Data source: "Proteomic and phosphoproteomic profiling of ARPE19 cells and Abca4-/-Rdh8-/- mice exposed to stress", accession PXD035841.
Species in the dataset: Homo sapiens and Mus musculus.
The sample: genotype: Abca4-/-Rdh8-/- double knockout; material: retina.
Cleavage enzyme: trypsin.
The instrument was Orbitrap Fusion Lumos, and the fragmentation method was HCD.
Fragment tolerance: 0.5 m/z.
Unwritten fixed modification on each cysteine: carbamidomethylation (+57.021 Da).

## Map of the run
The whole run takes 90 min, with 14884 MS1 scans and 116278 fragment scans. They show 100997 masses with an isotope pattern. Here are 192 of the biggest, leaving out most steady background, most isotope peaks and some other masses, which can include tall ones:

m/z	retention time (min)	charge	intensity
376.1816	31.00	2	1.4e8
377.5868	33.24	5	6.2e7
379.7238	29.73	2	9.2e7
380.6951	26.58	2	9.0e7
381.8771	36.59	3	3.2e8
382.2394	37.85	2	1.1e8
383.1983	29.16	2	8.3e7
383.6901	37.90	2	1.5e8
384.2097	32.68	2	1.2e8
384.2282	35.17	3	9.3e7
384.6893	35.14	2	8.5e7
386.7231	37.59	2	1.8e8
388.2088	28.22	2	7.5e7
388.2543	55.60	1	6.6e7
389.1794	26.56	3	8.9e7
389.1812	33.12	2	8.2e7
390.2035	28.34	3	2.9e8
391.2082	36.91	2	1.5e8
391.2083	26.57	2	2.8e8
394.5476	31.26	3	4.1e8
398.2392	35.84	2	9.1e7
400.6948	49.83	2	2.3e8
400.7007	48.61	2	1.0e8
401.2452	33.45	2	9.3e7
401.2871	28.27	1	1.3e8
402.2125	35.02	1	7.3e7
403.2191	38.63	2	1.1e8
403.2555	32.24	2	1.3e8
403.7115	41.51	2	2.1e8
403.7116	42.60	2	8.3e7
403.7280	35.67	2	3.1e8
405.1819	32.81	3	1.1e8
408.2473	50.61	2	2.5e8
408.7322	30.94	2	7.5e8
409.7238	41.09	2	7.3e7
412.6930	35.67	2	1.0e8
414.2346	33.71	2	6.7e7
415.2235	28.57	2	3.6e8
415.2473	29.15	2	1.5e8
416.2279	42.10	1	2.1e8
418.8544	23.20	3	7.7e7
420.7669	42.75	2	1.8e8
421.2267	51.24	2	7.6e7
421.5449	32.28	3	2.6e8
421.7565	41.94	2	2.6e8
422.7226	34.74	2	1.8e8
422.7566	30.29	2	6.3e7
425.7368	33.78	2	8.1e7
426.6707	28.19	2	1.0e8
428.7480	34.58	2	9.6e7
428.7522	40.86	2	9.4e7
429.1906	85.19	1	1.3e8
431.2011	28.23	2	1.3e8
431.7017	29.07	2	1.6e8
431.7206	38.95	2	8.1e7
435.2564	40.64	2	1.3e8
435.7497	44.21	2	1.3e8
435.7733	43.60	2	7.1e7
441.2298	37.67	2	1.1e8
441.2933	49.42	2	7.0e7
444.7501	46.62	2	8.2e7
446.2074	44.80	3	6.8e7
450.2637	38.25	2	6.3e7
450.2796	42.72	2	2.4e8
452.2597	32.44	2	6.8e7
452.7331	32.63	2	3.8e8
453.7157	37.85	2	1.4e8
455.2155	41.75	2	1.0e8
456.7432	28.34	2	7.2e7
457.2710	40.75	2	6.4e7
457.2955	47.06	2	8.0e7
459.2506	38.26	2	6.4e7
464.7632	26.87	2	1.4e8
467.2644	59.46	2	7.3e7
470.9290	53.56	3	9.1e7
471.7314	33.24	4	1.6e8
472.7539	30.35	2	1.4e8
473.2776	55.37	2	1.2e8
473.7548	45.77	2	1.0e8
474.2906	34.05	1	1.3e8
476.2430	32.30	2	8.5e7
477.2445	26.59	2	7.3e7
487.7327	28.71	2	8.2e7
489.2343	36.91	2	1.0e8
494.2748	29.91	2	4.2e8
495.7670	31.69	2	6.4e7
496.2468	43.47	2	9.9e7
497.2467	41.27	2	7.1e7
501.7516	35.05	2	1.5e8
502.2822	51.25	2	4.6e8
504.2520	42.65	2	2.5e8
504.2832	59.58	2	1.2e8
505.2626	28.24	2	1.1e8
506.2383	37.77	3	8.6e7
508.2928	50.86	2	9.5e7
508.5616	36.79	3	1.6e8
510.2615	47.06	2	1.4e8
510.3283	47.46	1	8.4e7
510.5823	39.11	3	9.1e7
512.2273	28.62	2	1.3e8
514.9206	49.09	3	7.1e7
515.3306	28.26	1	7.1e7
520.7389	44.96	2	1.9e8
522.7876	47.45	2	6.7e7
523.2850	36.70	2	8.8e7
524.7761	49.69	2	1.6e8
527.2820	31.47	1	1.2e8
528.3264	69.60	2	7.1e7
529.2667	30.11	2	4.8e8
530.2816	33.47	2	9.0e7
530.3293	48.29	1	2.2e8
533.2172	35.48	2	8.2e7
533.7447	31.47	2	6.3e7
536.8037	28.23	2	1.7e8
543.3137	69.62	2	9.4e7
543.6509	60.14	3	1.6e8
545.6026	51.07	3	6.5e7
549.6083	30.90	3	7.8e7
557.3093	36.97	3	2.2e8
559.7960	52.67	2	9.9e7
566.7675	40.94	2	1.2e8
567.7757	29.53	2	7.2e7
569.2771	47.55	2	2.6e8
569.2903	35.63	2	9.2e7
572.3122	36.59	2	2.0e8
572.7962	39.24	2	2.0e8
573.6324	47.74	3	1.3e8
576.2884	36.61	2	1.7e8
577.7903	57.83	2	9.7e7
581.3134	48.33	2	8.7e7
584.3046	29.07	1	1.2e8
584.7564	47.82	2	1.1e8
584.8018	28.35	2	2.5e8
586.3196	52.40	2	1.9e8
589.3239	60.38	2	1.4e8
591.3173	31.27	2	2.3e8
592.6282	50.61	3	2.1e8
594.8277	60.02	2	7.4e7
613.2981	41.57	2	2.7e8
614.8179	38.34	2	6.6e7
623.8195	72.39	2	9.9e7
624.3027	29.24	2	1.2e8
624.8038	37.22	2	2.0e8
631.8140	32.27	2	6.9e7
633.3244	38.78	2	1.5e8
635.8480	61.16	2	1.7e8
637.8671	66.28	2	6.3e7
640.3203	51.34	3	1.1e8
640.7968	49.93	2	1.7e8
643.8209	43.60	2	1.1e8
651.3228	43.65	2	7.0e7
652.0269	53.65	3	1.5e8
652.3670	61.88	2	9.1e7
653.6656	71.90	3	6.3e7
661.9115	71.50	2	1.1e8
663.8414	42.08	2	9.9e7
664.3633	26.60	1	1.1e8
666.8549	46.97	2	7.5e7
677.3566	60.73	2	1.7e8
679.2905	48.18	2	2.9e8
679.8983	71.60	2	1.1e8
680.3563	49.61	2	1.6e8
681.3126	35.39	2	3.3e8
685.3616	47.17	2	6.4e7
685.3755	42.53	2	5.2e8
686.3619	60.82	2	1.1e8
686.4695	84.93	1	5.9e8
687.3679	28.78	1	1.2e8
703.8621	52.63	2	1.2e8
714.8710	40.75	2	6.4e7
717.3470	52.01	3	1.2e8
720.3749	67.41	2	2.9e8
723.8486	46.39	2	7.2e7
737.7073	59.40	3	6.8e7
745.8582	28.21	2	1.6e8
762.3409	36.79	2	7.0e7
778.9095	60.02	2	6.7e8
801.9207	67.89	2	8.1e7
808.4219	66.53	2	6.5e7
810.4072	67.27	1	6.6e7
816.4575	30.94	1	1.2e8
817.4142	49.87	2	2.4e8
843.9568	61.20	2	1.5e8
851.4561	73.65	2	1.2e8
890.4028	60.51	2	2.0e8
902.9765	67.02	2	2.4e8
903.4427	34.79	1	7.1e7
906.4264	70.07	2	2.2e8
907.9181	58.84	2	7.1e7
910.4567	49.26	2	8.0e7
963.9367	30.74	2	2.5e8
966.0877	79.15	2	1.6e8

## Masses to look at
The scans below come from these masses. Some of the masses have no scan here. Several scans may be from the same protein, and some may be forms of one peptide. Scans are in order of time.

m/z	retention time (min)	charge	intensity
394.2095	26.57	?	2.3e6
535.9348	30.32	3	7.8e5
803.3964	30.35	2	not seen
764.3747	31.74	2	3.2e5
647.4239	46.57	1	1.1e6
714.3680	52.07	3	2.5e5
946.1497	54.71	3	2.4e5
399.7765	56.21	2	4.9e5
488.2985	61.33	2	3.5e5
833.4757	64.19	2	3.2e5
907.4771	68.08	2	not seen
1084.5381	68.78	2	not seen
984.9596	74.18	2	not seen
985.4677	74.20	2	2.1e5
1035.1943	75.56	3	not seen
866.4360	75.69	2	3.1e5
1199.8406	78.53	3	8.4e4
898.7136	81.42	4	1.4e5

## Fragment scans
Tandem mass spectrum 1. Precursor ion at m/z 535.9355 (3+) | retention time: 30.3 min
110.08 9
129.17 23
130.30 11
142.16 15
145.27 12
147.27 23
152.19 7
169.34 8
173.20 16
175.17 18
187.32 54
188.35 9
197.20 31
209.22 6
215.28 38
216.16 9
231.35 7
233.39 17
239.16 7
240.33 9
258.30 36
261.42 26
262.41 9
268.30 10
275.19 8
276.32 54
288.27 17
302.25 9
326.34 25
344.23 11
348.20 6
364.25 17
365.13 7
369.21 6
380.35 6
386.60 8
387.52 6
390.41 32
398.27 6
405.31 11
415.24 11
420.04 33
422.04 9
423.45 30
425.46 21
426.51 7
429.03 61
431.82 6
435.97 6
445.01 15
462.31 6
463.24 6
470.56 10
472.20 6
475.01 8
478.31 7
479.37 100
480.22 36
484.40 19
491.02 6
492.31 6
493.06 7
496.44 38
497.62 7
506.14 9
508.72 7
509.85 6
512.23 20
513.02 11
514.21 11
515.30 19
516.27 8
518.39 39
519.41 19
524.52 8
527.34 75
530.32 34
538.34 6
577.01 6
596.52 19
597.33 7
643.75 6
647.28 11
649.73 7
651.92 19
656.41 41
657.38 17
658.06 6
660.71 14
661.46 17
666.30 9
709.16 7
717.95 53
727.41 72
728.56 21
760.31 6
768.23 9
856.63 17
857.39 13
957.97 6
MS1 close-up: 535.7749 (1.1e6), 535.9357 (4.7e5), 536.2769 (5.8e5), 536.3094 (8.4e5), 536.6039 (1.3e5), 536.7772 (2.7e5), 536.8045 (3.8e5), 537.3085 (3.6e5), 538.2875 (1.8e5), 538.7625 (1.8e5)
Putative peptide: ATLEHAHQALEEEK - 99%
Explained peaks: 110.08 (imm(H)), 129.17 (y1-H2O), 145.27 (a2), 147.27 (y1), 173.20 (b2), 258.30 (a3), 276.32 (y2), 405.31 (y3), 445.01 (b8 2+), 492.31 (y8 2+), 530.32 (precursor-H2O 3+), 596.52 (y10 2+), 647.28 (y5), 666.30 (b12 2+), 768.23 (y13 2+)

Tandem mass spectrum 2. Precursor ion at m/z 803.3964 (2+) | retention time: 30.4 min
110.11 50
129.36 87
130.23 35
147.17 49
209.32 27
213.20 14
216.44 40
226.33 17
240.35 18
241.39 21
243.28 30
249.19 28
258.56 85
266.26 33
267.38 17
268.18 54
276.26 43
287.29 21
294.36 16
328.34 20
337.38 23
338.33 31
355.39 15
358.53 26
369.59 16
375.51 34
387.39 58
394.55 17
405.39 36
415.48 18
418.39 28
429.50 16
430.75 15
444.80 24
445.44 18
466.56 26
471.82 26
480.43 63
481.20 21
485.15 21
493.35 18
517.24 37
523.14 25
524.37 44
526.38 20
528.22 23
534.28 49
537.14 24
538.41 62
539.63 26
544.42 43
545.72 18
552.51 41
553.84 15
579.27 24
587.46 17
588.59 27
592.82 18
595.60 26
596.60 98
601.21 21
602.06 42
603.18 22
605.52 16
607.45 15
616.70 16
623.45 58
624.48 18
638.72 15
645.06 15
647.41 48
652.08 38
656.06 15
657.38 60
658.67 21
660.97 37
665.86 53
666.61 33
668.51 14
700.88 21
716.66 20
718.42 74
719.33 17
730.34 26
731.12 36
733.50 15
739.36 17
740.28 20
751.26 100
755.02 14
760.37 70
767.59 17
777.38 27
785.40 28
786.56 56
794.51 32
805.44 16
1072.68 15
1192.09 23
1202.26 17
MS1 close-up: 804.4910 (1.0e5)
Same neutral mass as scan 1, at another charge and at about the same time. Shared peaks include scan 1's b12 2+, y1, y2, y3, y5 and y10 2+.
Putative peptide: ATLEHAHQALEEEK - 99%
Explained peaks: 110.11 (imm(H)), 147.17 (y1), 268.18 (b3-H2O), 276.26 (y2), 405.39 (y3), 480.43 (b9 2+), 524.37 (a5), 534.28 (y4), 596.60 (y10 2+), 623.45 (b6), 624.48 (b6 isotope), 647.41 (y5), 660.97 (y11 2+), 665.86 (b12 2+), 718.42 (y6), 719.33 (y6 isotope), 760.37 (b7), 794.51 (precursor-H2O 2+), 1072.68 (b10)

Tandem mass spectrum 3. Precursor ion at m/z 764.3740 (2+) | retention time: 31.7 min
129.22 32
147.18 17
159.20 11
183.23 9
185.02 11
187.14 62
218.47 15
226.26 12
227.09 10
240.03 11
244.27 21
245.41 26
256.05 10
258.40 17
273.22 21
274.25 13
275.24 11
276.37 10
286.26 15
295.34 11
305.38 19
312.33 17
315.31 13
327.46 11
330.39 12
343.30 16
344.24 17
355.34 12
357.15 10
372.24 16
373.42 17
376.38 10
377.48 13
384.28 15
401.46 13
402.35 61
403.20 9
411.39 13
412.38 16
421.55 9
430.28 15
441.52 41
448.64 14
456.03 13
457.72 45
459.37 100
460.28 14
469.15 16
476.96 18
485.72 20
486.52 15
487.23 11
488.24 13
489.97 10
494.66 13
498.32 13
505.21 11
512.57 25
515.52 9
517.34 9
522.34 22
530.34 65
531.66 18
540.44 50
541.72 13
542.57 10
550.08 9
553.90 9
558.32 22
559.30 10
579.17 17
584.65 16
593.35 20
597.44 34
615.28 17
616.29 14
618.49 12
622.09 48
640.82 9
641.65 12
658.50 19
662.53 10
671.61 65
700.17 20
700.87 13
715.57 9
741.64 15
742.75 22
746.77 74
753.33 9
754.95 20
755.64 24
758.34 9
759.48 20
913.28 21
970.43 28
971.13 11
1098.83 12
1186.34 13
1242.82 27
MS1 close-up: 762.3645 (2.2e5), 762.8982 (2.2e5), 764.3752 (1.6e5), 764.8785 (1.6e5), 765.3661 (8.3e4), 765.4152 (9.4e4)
Putative peptide: GEVGSGAGPGTQAGPSAK - 99%
Explained peaks: 129.22 (y1-H2O), 147.18 (y1), 159.20 (a2), 187.14 (b2), 286.26 (b3), 305.38 (y3), 315.31 (a4), 343.30 (b4), 384.28 (y4-H2O), 402.35 (y4), 403.20 (y4 isotope), 430.28 (b5), 457.72 (y10 2+), 459.37 (y5), 460.28 (y5 isotope), 487.23 (b6), 530.34 (y6), 550.08 (y13 2+), 558.32 (b7), 559.30 (b7 isotope), 593.35 (y14 2+), 597.44 (b8-H2O), 615.28 (b8), 622.09 (y15 2+), 658.50 (y7), 671.61 (y16 2+), 755.64 (precursor-H2O 2+), 759.48 (y8), 1242.82 (y15)

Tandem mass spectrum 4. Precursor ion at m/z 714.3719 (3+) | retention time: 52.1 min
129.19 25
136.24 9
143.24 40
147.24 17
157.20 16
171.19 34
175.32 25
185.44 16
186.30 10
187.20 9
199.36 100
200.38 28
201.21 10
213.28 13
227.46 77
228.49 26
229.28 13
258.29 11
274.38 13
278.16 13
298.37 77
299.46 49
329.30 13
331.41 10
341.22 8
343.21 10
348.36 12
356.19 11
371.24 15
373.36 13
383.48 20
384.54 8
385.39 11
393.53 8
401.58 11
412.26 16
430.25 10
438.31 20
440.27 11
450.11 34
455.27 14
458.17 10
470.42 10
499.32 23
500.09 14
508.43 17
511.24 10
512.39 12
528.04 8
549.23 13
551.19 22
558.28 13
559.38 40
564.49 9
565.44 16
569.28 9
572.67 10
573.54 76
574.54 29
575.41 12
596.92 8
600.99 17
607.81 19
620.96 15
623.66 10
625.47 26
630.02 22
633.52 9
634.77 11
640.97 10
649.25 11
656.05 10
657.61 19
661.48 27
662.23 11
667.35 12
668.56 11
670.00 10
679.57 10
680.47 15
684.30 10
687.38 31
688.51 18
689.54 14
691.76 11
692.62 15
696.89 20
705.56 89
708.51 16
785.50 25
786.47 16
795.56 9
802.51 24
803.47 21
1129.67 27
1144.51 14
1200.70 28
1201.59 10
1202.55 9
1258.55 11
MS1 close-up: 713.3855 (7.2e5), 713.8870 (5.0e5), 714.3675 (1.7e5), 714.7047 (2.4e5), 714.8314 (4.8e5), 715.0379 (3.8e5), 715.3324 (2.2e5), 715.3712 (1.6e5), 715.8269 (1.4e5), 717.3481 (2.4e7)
Putative peptide: MAKPEEVLVVENDQGEVVR - 85%; alternatively something unlisted - 15%
Explained peaks: 274.38 (y2), 373.36 (y3), 450.11 (b8 2+), 499.32 (b9 2+), 559.38 (y5), 687.38 (y6), 688.51 (y6 isotope), 785.50 (b7), 786.47 (b7 isotope), 802.51 (y7)

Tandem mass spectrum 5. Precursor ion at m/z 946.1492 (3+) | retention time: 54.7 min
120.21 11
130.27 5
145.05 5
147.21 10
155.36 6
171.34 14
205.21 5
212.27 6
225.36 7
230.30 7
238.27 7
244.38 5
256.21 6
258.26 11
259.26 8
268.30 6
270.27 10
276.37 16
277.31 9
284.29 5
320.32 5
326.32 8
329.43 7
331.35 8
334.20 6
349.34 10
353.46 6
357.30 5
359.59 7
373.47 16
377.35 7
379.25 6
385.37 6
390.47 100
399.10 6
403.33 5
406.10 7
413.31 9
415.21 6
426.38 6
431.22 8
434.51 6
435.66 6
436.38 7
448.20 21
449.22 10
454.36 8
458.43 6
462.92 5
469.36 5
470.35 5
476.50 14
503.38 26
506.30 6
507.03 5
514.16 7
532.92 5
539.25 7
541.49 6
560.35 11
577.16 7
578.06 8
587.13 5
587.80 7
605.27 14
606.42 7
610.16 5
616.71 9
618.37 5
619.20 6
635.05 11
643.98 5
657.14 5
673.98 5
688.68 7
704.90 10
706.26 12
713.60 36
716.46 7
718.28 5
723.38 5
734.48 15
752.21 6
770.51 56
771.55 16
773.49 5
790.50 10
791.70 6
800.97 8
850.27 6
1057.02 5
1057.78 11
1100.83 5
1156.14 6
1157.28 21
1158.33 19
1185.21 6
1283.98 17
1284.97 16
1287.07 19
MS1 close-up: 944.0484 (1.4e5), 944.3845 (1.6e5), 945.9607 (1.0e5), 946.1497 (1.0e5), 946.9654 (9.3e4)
Putative peptide: VAVPTGPTPLDSTPPGGGPHPLTGQEEAR picked at isotope +1 - 30%; alternatively VAVPTGPTPLDSTPPGGGPHPLTGQ[Deamidated]EEAR - 5%; alternatively something unlisted - 65%
A deamidated peptide is hard to tell from a heavier isotope of the unmodified one.
Explained peaks, taking the likeliest candidate: 171.34 (b2), 270.27 (b3), 349.34 (b4-H2O), 357.30 (y3-H2O), 723.38 (b8), 752.21 (y15 2+), 790.50 (y7), 791.70 (y7 isotope), 1156.14 (y23 2+), 1283.98 (y26 2+)

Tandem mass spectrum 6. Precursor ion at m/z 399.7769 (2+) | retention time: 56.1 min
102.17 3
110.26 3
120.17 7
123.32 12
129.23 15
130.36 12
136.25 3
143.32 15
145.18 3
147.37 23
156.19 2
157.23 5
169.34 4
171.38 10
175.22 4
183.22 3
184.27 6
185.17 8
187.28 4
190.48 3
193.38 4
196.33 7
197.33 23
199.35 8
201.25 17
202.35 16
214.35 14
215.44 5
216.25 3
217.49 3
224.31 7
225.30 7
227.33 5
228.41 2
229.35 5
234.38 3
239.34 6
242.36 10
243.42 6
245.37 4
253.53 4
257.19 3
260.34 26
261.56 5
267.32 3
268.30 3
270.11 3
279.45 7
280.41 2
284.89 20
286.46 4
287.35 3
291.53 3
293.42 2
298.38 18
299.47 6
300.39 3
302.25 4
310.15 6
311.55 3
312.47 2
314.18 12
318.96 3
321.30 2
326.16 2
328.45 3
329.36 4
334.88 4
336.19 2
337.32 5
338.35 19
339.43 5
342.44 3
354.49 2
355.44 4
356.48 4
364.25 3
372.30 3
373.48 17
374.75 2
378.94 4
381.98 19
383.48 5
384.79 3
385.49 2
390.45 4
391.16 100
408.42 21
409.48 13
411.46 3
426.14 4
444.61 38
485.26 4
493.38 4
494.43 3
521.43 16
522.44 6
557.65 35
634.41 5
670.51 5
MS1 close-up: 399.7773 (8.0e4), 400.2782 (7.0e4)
Putative peptide: QLLAILK - 95%
Explained peaks: 129.23 (y1-H2O), 147.37 (y1), 214.35 (a2), 224.31 (b2-H2O), 242.36 (b2), 260.34 (y2), 338.35 (b3-NH3), 373.48 (y3), 391.16 (precursor-H2O 2+), 408.42 (b4-H2O), 444.61 (y4), 557.65 (y5)

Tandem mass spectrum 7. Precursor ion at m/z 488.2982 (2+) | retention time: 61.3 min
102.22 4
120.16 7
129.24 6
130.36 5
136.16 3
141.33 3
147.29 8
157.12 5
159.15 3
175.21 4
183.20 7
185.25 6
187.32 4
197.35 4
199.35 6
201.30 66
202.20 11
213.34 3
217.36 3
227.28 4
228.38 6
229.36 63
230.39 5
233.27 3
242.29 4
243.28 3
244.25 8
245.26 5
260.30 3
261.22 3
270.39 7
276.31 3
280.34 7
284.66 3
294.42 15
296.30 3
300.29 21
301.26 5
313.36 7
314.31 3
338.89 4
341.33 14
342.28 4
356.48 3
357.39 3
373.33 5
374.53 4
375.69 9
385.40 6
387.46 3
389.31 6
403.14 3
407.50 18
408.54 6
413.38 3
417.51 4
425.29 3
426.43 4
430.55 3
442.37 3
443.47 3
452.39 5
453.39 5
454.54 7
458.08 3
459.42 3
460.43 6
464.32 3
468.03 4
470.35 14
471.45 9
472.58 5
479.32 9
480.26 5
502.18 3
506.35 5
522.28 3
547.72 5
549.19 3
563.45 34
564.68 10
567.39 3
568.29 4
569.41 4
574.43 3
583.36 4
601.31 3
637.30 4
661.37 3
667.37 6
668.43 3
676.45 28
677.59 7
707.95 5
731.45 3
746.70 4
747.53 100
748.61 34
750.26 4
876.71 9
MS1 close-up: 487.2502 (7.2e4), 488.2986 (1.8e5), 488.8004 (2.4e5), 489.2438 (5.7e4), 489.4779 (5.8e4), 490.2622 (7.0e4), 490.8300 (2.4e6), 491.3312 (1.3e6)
Putative peptide: VEALGVIFK - 99%
Explained peaks: 120.16 (imm(F)), 147.29 (y1), 201.30 (a2), 229.36 (b2), 294.42 (y2), 300.29 (b3), 407.50 (y3), 408.54 (y3 isotope), 413.38 (b4), 452.39 (b5-H2O), 470.35 (b5), 479.32 (precursor-H2O 2+), 563.45 (y5), 569.41 (b6), 676.45 (y6), 677.59 (y6 isotope), 747.53 (y7), 748.61 (y7 isotope), 876.71 (y8)

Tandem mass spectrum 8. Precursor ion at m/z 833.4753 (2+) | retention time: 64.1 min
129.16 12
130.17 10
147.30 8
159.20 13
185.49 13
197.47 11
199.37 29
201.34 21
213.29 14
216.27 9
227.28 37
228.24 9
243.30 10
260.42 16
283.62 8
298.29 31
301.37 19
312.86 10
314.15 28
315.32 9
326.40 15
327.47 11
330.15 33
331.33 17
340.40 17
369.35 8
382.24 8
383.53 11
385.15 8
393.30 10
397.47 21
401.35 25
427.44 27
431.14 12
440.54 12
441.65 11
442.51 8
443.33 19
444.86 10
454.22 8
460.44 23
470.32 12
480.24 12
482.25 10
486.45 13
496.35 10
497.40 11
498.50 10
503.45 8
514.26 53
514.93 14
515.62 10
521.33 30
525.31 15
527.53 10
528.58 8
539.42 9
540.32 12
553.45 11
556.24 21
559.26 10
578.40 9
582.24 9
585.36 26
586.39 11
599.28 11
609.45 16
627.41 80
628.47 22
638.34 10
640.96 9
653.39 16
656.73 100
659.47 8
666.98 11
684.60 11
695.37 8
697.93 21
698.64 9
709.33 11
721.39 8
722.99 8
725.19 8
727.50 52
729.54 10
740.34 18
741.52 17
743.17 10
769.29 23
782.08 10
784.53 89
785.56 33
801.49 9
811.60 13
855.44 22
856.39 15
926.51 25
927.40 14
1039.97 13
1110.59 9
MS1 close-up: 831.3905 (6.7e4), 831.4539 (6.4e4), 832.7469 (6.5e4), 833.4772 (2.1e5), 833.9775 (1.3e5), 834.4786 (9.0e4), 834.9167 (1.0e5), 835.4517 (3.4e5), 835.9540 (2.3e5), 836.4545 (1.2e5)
Putative peptide: IIAEEAIAAGAPVEALK - 99%
Explained peaks: 129.16 (y1-H2O), 147.30 (y1), 199.37 (a2), 227.28 (b2), 260.42 (y2), 298.29 (b3), 427.44 (b4), 443.33 (y4-NH3), 460.44 (y4), 556.24 (b5 or y12 2+), 559.26 (y5), 609.45 (b6-H2O), 627.41 (b6), 628.47 (b6 isotope), 656.73 (y6), 727.50 (y7), 740.34 (b7), 784.53 (y8), 785.56 (y8 isotope), 811.60 (b8), 855.44 (y9), 856.39 (y9 isotope), 926.51 (y10), 927.40 (y10 isotope), 1110.59 (y12)

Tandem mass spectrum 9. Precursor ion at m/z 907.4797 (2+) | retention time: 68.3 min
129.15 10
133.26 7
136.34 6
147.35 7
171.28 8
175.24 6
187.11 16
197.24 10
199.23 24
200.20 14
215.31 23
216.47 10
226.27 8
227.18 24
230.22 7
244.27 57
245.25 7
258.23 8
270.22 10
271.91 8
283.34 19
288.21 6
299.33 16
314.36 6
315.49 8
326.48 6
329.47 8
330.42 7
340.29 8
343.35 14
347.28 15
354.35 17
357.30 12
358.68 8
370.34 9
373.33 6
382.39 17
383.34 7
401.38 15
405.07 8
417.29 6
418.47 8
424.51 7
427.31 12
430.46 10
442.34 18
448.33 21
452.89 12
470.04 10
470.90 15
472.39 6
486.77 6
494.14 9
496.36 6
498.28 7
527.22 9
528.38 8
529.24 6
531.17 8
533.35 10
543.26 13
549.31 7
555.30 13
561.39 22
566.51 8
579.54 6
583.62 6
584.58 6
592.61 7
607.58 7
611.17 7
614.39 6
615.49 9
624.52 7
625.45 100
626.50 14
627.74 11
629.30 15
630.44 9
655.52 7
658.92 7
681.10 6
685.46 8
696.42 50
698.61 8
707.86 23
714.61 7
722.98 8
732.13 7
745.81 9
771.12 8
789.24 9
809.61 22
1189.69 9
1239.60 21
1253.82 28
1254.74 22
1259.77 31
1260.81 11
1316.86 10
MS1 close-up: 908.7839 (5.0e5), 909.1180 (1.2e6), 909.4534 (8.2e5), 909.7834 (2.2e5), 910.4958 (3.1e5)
Putative peptide: ITGECPFSLLAPGQVPK - 99%
Explained peaks: 129.15 (y1-H2O), 147.35 (y1), 187.11 (a2), 197.24 (b2-H2O), 215.31 (b2), 226.27 (y2-H2O), 227.18 (y2-NH3), 244.27 (y2 or a3), 343.35 (y3), 373.33 (a4), 401.38 (b4), 533.35 (a5), 543.26 (b5-H2O), 561.39 (b5), 607.58 (y6-H2O), 625.45 (y6), 626.50 (y6 isotope), 696.42 (y7), 809.61 (y8), 1189.69 (b11), 1253.82 (y12), 1254.74 (y12 isotope)

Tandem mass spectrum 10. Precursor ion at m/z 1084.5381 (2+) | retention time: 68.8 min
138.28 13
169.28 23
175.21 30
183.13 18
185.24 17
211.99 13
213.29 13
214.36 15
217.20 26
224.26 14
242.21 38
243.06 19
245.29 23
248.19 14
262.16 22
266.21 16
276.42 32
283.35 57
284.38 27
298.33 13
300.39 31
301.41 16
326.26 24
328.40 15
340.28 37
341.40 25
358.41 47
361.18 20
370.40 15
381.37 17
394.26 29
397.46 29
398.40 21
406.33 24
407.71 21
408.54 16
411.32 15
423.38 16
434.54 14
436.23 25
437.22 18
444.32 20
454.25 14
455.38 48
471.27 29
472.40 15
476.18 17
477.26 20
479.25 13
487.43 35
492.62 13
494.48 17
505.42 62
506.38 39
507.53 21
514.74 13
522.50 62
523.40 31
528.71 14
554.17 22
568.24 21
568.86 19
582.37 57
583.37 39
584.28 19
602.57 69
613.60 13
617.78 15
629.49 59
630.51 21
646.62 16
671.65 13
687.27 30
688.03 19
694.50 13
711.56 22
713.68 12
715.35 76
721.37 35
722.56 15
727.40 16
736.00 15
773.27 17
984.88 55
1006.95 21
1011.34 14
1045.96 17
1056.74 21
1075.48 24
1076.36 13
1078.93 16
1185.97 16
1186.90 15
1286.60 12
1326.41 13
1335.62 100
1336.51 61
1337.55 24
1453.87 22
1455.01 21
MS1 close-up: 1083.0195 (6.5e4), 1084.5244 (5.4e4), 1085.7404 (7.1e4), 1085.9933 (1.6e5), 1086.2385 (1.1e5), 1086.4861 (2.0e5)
Putative peptide: FPLEDIPADETSAAQWLHK - 99%
Explained peaks: 217.20 (a2), 245.29 (b2), 340.28 (b3-H2O), 358.41 (b3), 397.46 (y3), 487.43 (b4), 602.57 (b5), 694.50 (y5-NH3), 711.56 (y5), 715.35 (b6), 1011.34 (y18 2+), 1453.87 (y13), 1455.01 (y13 isotope)

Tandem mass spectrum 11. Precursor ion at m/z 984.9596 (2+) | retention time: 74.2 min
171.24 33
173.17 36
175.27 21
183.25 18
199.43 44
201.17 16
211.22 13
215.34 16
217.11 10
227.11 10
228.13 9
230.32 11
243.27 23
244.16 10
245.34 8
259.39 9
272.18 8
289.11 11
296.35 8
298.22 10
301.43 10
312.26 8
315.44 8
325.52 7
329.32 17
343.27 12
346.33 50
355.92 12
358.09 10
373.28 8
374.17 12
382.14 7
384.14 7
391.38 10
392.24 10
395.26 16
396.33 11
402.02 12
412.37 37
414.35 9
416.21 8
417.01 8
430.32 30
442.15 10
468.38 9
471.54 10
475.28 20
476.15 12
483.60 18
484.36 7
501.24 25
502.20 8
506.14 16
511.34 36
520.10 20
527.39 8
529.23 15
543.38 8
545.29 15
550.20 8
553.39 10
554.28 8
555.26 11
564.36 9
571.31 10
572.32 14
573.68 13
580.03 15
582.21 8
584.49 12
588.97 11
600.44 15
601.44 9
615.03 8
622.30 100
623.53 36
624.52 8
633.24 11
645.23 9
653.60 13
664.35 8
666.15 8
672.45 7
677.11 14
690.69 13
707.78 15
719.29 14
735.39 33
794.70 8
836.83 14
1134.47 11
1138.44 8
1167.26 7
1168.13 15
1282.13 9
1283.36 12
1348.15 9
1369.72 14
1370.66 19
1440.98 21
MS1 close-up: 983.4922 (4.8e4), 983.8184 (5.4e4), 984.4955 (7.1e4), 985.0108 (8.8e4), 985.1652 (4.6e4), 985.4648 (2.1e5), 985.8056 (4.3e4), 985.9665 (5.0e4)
Putative peptide: SLGGDVASDGDFLIFEGNR - 90%
Explained peaks: 173.17 (a2), 175.27 (y1), 183.25 (b2-H2O), 201.17 (b2), 230.32 (a3), 272.18 (y2-NH3), 289.11 (y2), 315.44 (b4), 329.32 (y3-NH3), 346.33 (y3), 412.37 (b5-H2O), 430.32 (b5), 475.28 (y4), 511.34 (b6-H2O), 529.23 (b6), 572.32 (a7), 584.49 (y10 2+), 600.44 (b7), 622.30 (y5), 735.39 (y6), 1369.72 (y12)

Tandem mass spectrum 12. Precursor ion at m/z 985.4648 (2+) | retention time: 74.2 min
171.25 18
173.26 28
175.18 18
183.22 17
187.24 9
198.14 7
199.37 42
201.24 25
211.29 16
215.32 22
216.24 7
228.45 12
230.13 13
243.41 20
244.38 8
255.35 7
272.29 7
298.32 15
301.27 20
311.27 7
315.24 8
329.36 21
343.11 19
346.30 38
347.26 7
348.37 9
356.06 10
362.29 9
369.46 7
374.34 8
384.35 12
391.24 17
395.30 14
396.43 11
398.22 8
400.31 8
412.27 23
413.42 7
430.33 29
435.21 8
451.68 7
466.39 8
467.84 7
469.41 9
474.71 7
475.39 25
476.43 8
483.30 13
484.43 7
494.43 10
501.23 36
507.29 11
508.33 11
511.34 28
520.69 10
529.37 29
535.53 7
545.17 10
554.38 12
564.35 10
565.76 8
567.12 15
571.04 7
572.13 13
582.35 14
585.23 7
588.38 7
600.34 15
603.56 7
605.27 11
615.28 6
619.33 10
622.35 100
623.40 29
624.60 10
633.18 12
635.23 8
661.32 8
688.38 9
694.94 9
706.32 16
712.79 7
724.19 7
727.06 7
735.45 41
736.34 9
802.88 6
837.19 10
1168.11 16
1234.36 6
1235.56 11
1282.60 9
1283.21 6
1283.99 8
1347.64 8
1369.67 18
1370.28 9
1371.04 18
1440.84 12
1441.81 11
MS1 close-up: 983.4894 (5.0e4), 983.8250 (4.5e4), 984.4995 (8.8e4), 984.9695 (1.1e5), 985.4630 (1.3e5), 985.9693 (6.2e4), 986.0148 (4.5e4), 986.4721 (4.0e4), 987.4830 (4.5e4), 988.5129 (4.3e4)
Putative peptide: SLGGDVASDGDFLIFEGNR picked at isotope +1 - 85%; alternatively something unlisted - 15%
Explained peaks: 173.26 (a2), 175.18 (y1), 183.22 (b2-H2O), 201.24 (b2), 272.29 (y2-NH3), 315.24 (b4), 346.30 (y3), 412.27 (b5-H2O), 413.42 (b5-H2O isotope), 430.33 (b5), 475.39 (y4), 476.43 (y4 isotope), 511.34 (b6-H2O), 529.37 (b6), 582.35 (b7-H2O), 600.34 (b7), 622.35 (y5), 623.40 (y5 isotope), 735.45 (y6), 736.34 (y6 isotope), 1282.60 (y11), 1347.64 (b14), 1369.67 (y12), 1440.84 (y13), 1441.81 (y13 isotope)

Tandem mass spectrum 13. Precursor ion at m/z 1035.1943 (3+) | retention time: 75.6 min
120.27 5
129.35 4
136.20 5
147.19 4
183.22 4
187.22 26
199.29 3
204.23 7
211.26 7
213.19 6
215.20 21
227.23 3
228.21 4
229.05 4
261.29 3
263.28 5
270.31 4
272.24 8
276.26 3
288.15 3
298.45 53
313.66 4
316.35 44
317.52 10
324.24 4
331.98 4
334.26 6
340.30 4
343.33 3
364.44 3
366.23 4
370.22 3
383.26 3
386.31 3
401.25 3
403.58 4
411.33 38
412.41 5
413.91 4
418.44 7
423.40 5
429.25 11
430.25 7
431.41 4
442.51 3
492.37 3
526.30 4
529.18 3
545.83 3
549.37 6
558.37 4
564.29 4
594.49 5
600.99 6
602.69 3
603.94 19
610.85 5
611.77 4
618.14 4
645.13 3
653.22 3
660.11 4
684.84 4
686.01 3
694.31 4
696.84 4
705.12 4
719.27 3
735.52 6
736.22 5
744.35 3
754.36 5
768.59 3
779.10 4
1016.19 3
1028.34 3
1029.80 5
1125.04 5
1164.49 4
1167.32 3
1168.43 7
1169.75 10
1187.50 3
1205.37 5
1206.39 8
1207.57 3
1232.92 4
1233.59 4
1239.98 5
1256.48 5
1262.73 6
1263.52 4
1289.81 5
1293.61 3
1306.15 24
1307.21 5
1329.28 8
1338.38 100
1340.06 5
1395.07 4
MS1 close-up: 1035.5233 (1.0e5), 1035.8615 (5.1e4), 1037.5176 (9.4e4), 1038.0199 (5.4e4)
Putative peptide: DVTLPLEAERPLVTDMTPSLETEM[Oxidation]TLGK picked at isotope +1 - 35%; alternatively DVTLPLEAER[Deamidated]PLVTDM[Oxidation]TPSLETEMTLGK - 10%; alternatively something unlisted - 55%
Explained peaks, taking the likeliest candidate: 147.19 (y1), 187.22 (a2 or y2-NH3), 204.23 (y2), 215.20 (b2), 298.45 (b3-H2O), 316.35 (b3), 411.33 (b4-H2O), 412.41 (b4-H2O isotope), 418.44 (y4), 429.25 (b4), 526.30 (b5), 694.31 (y6), 768.59 (b7), 1232.92 (y22 2+)

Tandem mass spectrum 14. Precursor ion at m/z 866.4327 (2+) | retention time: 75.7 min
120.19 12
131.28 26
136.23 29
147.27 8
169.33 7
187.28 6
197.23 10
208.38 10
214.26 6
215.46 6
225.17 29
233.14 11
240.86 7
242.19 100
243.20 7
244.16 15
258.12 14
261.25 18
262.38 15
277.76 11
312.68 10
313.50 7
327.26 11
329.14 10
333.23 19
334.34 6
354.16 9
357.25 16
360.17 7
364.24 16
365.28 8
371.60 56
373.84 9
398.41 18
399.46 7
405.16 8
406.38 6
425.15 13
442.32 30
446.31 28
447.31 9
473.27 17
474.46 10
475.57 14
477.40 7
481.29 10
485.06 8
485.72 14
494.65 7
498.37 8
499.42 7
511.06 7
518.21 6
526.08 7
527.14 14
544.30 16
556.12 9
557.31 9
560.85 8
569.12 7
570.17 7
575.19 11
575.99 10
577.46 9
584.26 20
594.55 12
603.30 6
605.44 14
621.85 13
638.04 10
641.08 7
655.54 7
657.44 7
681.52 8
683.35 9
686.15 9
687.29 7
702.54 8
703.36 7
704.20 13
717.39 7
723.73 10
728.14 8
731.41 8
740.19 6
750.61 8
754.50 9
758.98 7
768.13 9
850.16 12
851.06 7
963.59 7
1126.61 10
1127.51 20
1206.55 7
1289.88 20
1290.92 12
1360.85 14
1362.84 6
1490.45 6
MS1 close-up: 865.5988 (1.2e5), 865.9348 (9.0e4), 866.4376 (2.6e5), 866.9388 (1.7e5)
Putative peptide: LQEAYYIFQELADK picked at isotope +1 - 85%; alternatively something unlisted - 15%
Explained peaks: 120.19 (imm(F)), 136.23 (imm(Y)), 147.27 (y1), 214.26 (a2), 225.17 (b2-NH3), 242.19 (b2), 333.23 (y3), 354.16 (b3-NH3), 371.60 (b3), 442.32 (b4), 446.31 (y4), 447.31 (y4 isotope), 575.19 (y5), 577.46 (a5), 605.44 (b5), 750.61 (b6-H2O), 963.59 (y8), 1126.61 (y9), 1289.88 (y10), 1290.92 (y10 isotope), 1360.85 (y11)

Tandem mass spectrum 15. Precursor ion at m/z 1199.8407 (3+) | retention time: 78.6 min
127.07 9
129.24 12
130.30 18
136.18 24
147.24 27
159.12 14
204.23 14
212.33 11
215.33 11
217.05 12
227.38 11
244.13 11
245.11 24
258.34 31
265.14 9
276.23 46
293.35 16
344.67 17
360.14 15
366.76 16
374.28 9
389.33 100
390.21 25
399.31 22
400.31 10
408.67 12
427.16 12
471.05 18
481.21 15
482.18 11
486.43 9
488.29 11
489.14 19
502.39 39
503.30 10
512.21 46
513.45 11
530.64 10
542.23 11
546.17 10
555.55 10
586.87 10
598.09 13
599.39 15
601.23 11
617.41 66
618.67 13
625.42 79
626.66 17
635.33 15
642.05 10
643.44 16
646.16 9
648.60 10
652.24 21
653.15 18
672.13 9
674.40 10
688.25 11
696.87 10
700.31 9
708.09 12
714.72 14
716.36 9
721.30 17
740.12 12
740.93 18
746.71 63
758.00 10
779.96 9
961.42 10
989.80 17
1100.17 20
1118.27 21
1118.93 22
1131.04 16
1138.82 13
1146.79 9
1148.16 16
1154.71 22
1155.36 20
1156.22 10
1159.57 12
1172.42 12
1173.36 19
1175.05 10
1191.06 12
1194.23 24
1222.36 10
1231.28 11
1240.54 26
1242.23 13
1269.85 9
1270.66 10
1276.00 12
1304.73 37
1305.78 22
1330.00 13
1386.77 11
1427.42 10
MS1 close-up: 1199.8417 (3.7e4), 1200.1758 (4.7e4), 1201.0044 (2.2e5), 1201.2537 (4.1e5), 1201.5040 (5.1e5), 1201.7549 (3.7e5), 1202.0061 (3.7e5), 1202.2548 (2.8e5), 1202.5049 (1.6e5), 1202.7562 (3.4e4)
Putative peptide: HGGFILDEADVDDEYEDEDQWEDGAEDILEK picked at isotope +1 - 85%; alternatively something unlisted - 15%
Explained peaks: 136.18 (imm(Y)), 147.24 (y1), 159.12 (imm(W)), 276.23 (y2), 389.33 (y3), 390.21 (y3 isotope), 399.31 (b4), 471.05 (b9 2+), 502.39 (y4), 503.30 (y4 isotope), 512.21 (b5), 599.39 (y5-H2O), 617.41 (y5), 625.42 (b6), 635.33 (b12 2+), 746.71 (y6), 1154.71 (b11), 1222.36 (y20 2+), 1304.73 (y11), 1305.78 (y11 isotope)

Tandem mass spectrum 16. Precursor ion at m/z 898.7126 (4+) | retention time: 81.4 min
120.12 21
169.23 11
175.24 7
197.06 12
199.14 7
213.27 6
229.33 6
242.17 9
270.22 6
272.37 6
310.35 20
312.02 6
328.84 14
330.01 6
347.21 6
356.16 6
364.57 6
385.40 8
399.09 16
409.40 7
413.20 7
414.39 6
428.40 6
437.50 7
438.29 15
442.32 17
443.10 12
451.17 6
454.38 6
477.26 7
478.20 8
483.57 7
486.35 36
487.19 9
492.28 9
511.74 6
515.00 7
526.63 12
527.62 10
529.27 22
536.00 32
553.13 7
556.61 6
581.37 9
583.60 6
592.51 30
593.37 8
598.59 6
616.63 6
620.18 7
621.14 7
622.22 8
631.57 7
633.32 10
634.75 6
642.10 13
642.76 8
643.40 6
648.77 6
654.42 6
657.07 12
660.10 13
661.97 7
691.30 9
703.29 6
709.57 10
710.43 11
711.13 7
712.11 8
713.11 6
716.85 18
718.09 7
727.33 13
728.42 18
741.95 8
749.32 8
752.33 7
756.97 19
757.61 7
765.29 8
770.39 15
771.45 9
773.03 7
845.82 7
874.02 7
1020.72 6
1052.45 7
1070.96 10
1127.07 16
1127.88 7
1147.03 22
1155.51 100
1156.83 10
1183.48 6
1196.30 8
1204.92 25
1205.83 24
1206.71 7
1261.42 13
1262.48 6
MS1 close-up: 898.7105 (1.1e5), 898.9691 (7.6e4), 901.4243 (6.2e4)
Putative peptide: QLSPTEAFPVLVGDMDN[Deamidated]SGSLNAQVIHQLSPGLR - 50%; alternatively QLSPTEAFPVLVGDMDNSGSLNAQVIHQLSPGLR picked at isotope +1 - 15%; alternatively QLSPTEAFPVLVGDMDNSGSLN[Deamidated]AQVIHQLSPGLR - 10%; alternatively something unlisted - 25%
Explained peaks, taking the likeliest candidate: 120.12 (imm(F)), 175.24 (y1), 242.17 (b2), 442.32 (y4), 486.35 (b9 2+), 529.27 (y5), 536.00 (b10 2+), 592.51 (b11 2+), 642.10 (y6 or b12 2+), 660.10 (y12 2+), 716.85 (y13 2+), 727.33 (b7), 770.39 (y7), 771.45 (y7 isotope), 1020.72 (y9), 1052.45 (b10-H2O), 1127.07 (y21 2+), 1155.51 (y22 2+ or y33 3+), 1183.48 (b11), 1204.92 (y23 2+), 1261.42 (y24 2+)

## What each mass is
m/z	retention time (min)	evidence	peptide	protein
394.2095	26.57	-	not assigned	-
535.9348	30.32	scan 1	ATLEHAHQALEEEK	Gucy1a1
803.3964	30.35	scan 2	ATLEHAHQALEEEK	Gucy1a1
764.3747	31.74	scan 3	GEVGSGAGPGTQAGPSAK	Usp19
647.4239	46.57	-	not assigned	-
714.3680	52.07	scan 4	MAKPEEVLVVENDQGEVVR	Xpo1
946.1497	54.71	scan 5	VAVPTGPTPLDSTPPGGGPHPLTGQEEAR picked at isotope +1 (only a guess)	Usp19, if the peptide is right
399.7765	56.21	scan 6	QLLAILK	Pde6c (or a close relative)
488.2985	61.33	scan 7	VEALGVIFK	Pde6c
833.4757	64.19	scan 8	IIAEEAIAAGAPVEALK	Gucy1a1
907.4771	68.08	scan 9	ITGECPFSLLAPGQVPK	Gucy1a1
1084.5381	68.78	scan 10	FPLEDIPADETSAAQWLHK	Agpat3
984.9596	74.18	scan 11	SLGGDVASDGDFLIFEGNR	Supt5h
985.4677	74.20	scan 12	SLGGDVASDGDFLIFEGNR picked at isotope +1	Supt5h
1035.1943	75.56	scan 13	DVTLPLEAERPLVTDMTPSLETEM[Oxidation]TLGK picked at isotope +1 (only a guess)	Map4, if the peptide is right
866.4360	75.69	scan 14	LQEAYYIFQELADK picked at isotope +1	Cope
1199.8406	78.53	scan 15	HGGFILDEADVDDEYEDEDQWEDGAEDILEK picked at isotope +1	Supt5h
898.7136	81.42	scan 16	QLSPTEAFPVLVGDMDN[Deamidated]SGSLNAQVIHQLSPGLR (uncertain)	Tomm40, if the peptide is right

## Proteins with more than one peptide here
- Scans 1, 2, 8 and 9: 3 peptides of Guanylate cyclase soluble subunit alpha-1 (Gucy1a1, Q9ERL9). These scans cover residues 11-27, 117-133 and 434-447 of its 691 residues.
- Scans 6 and 7: 2 peptides of Cone cGMP-specific 3',5'-cyclic phosphodiesterase subunit alpha' (Pde6c, Q91ZQ1). These scans cover residues 30-38 and 489-495 of its 861 residues. 1 of the peptides could also come from a close relative.
- Scans 11, 12 and 15: 2 peptides of Transcription elongation factor SPT5 (Supt5h, O55201). These scans cover residues 70-100 and 345-363 of its 1082 residues.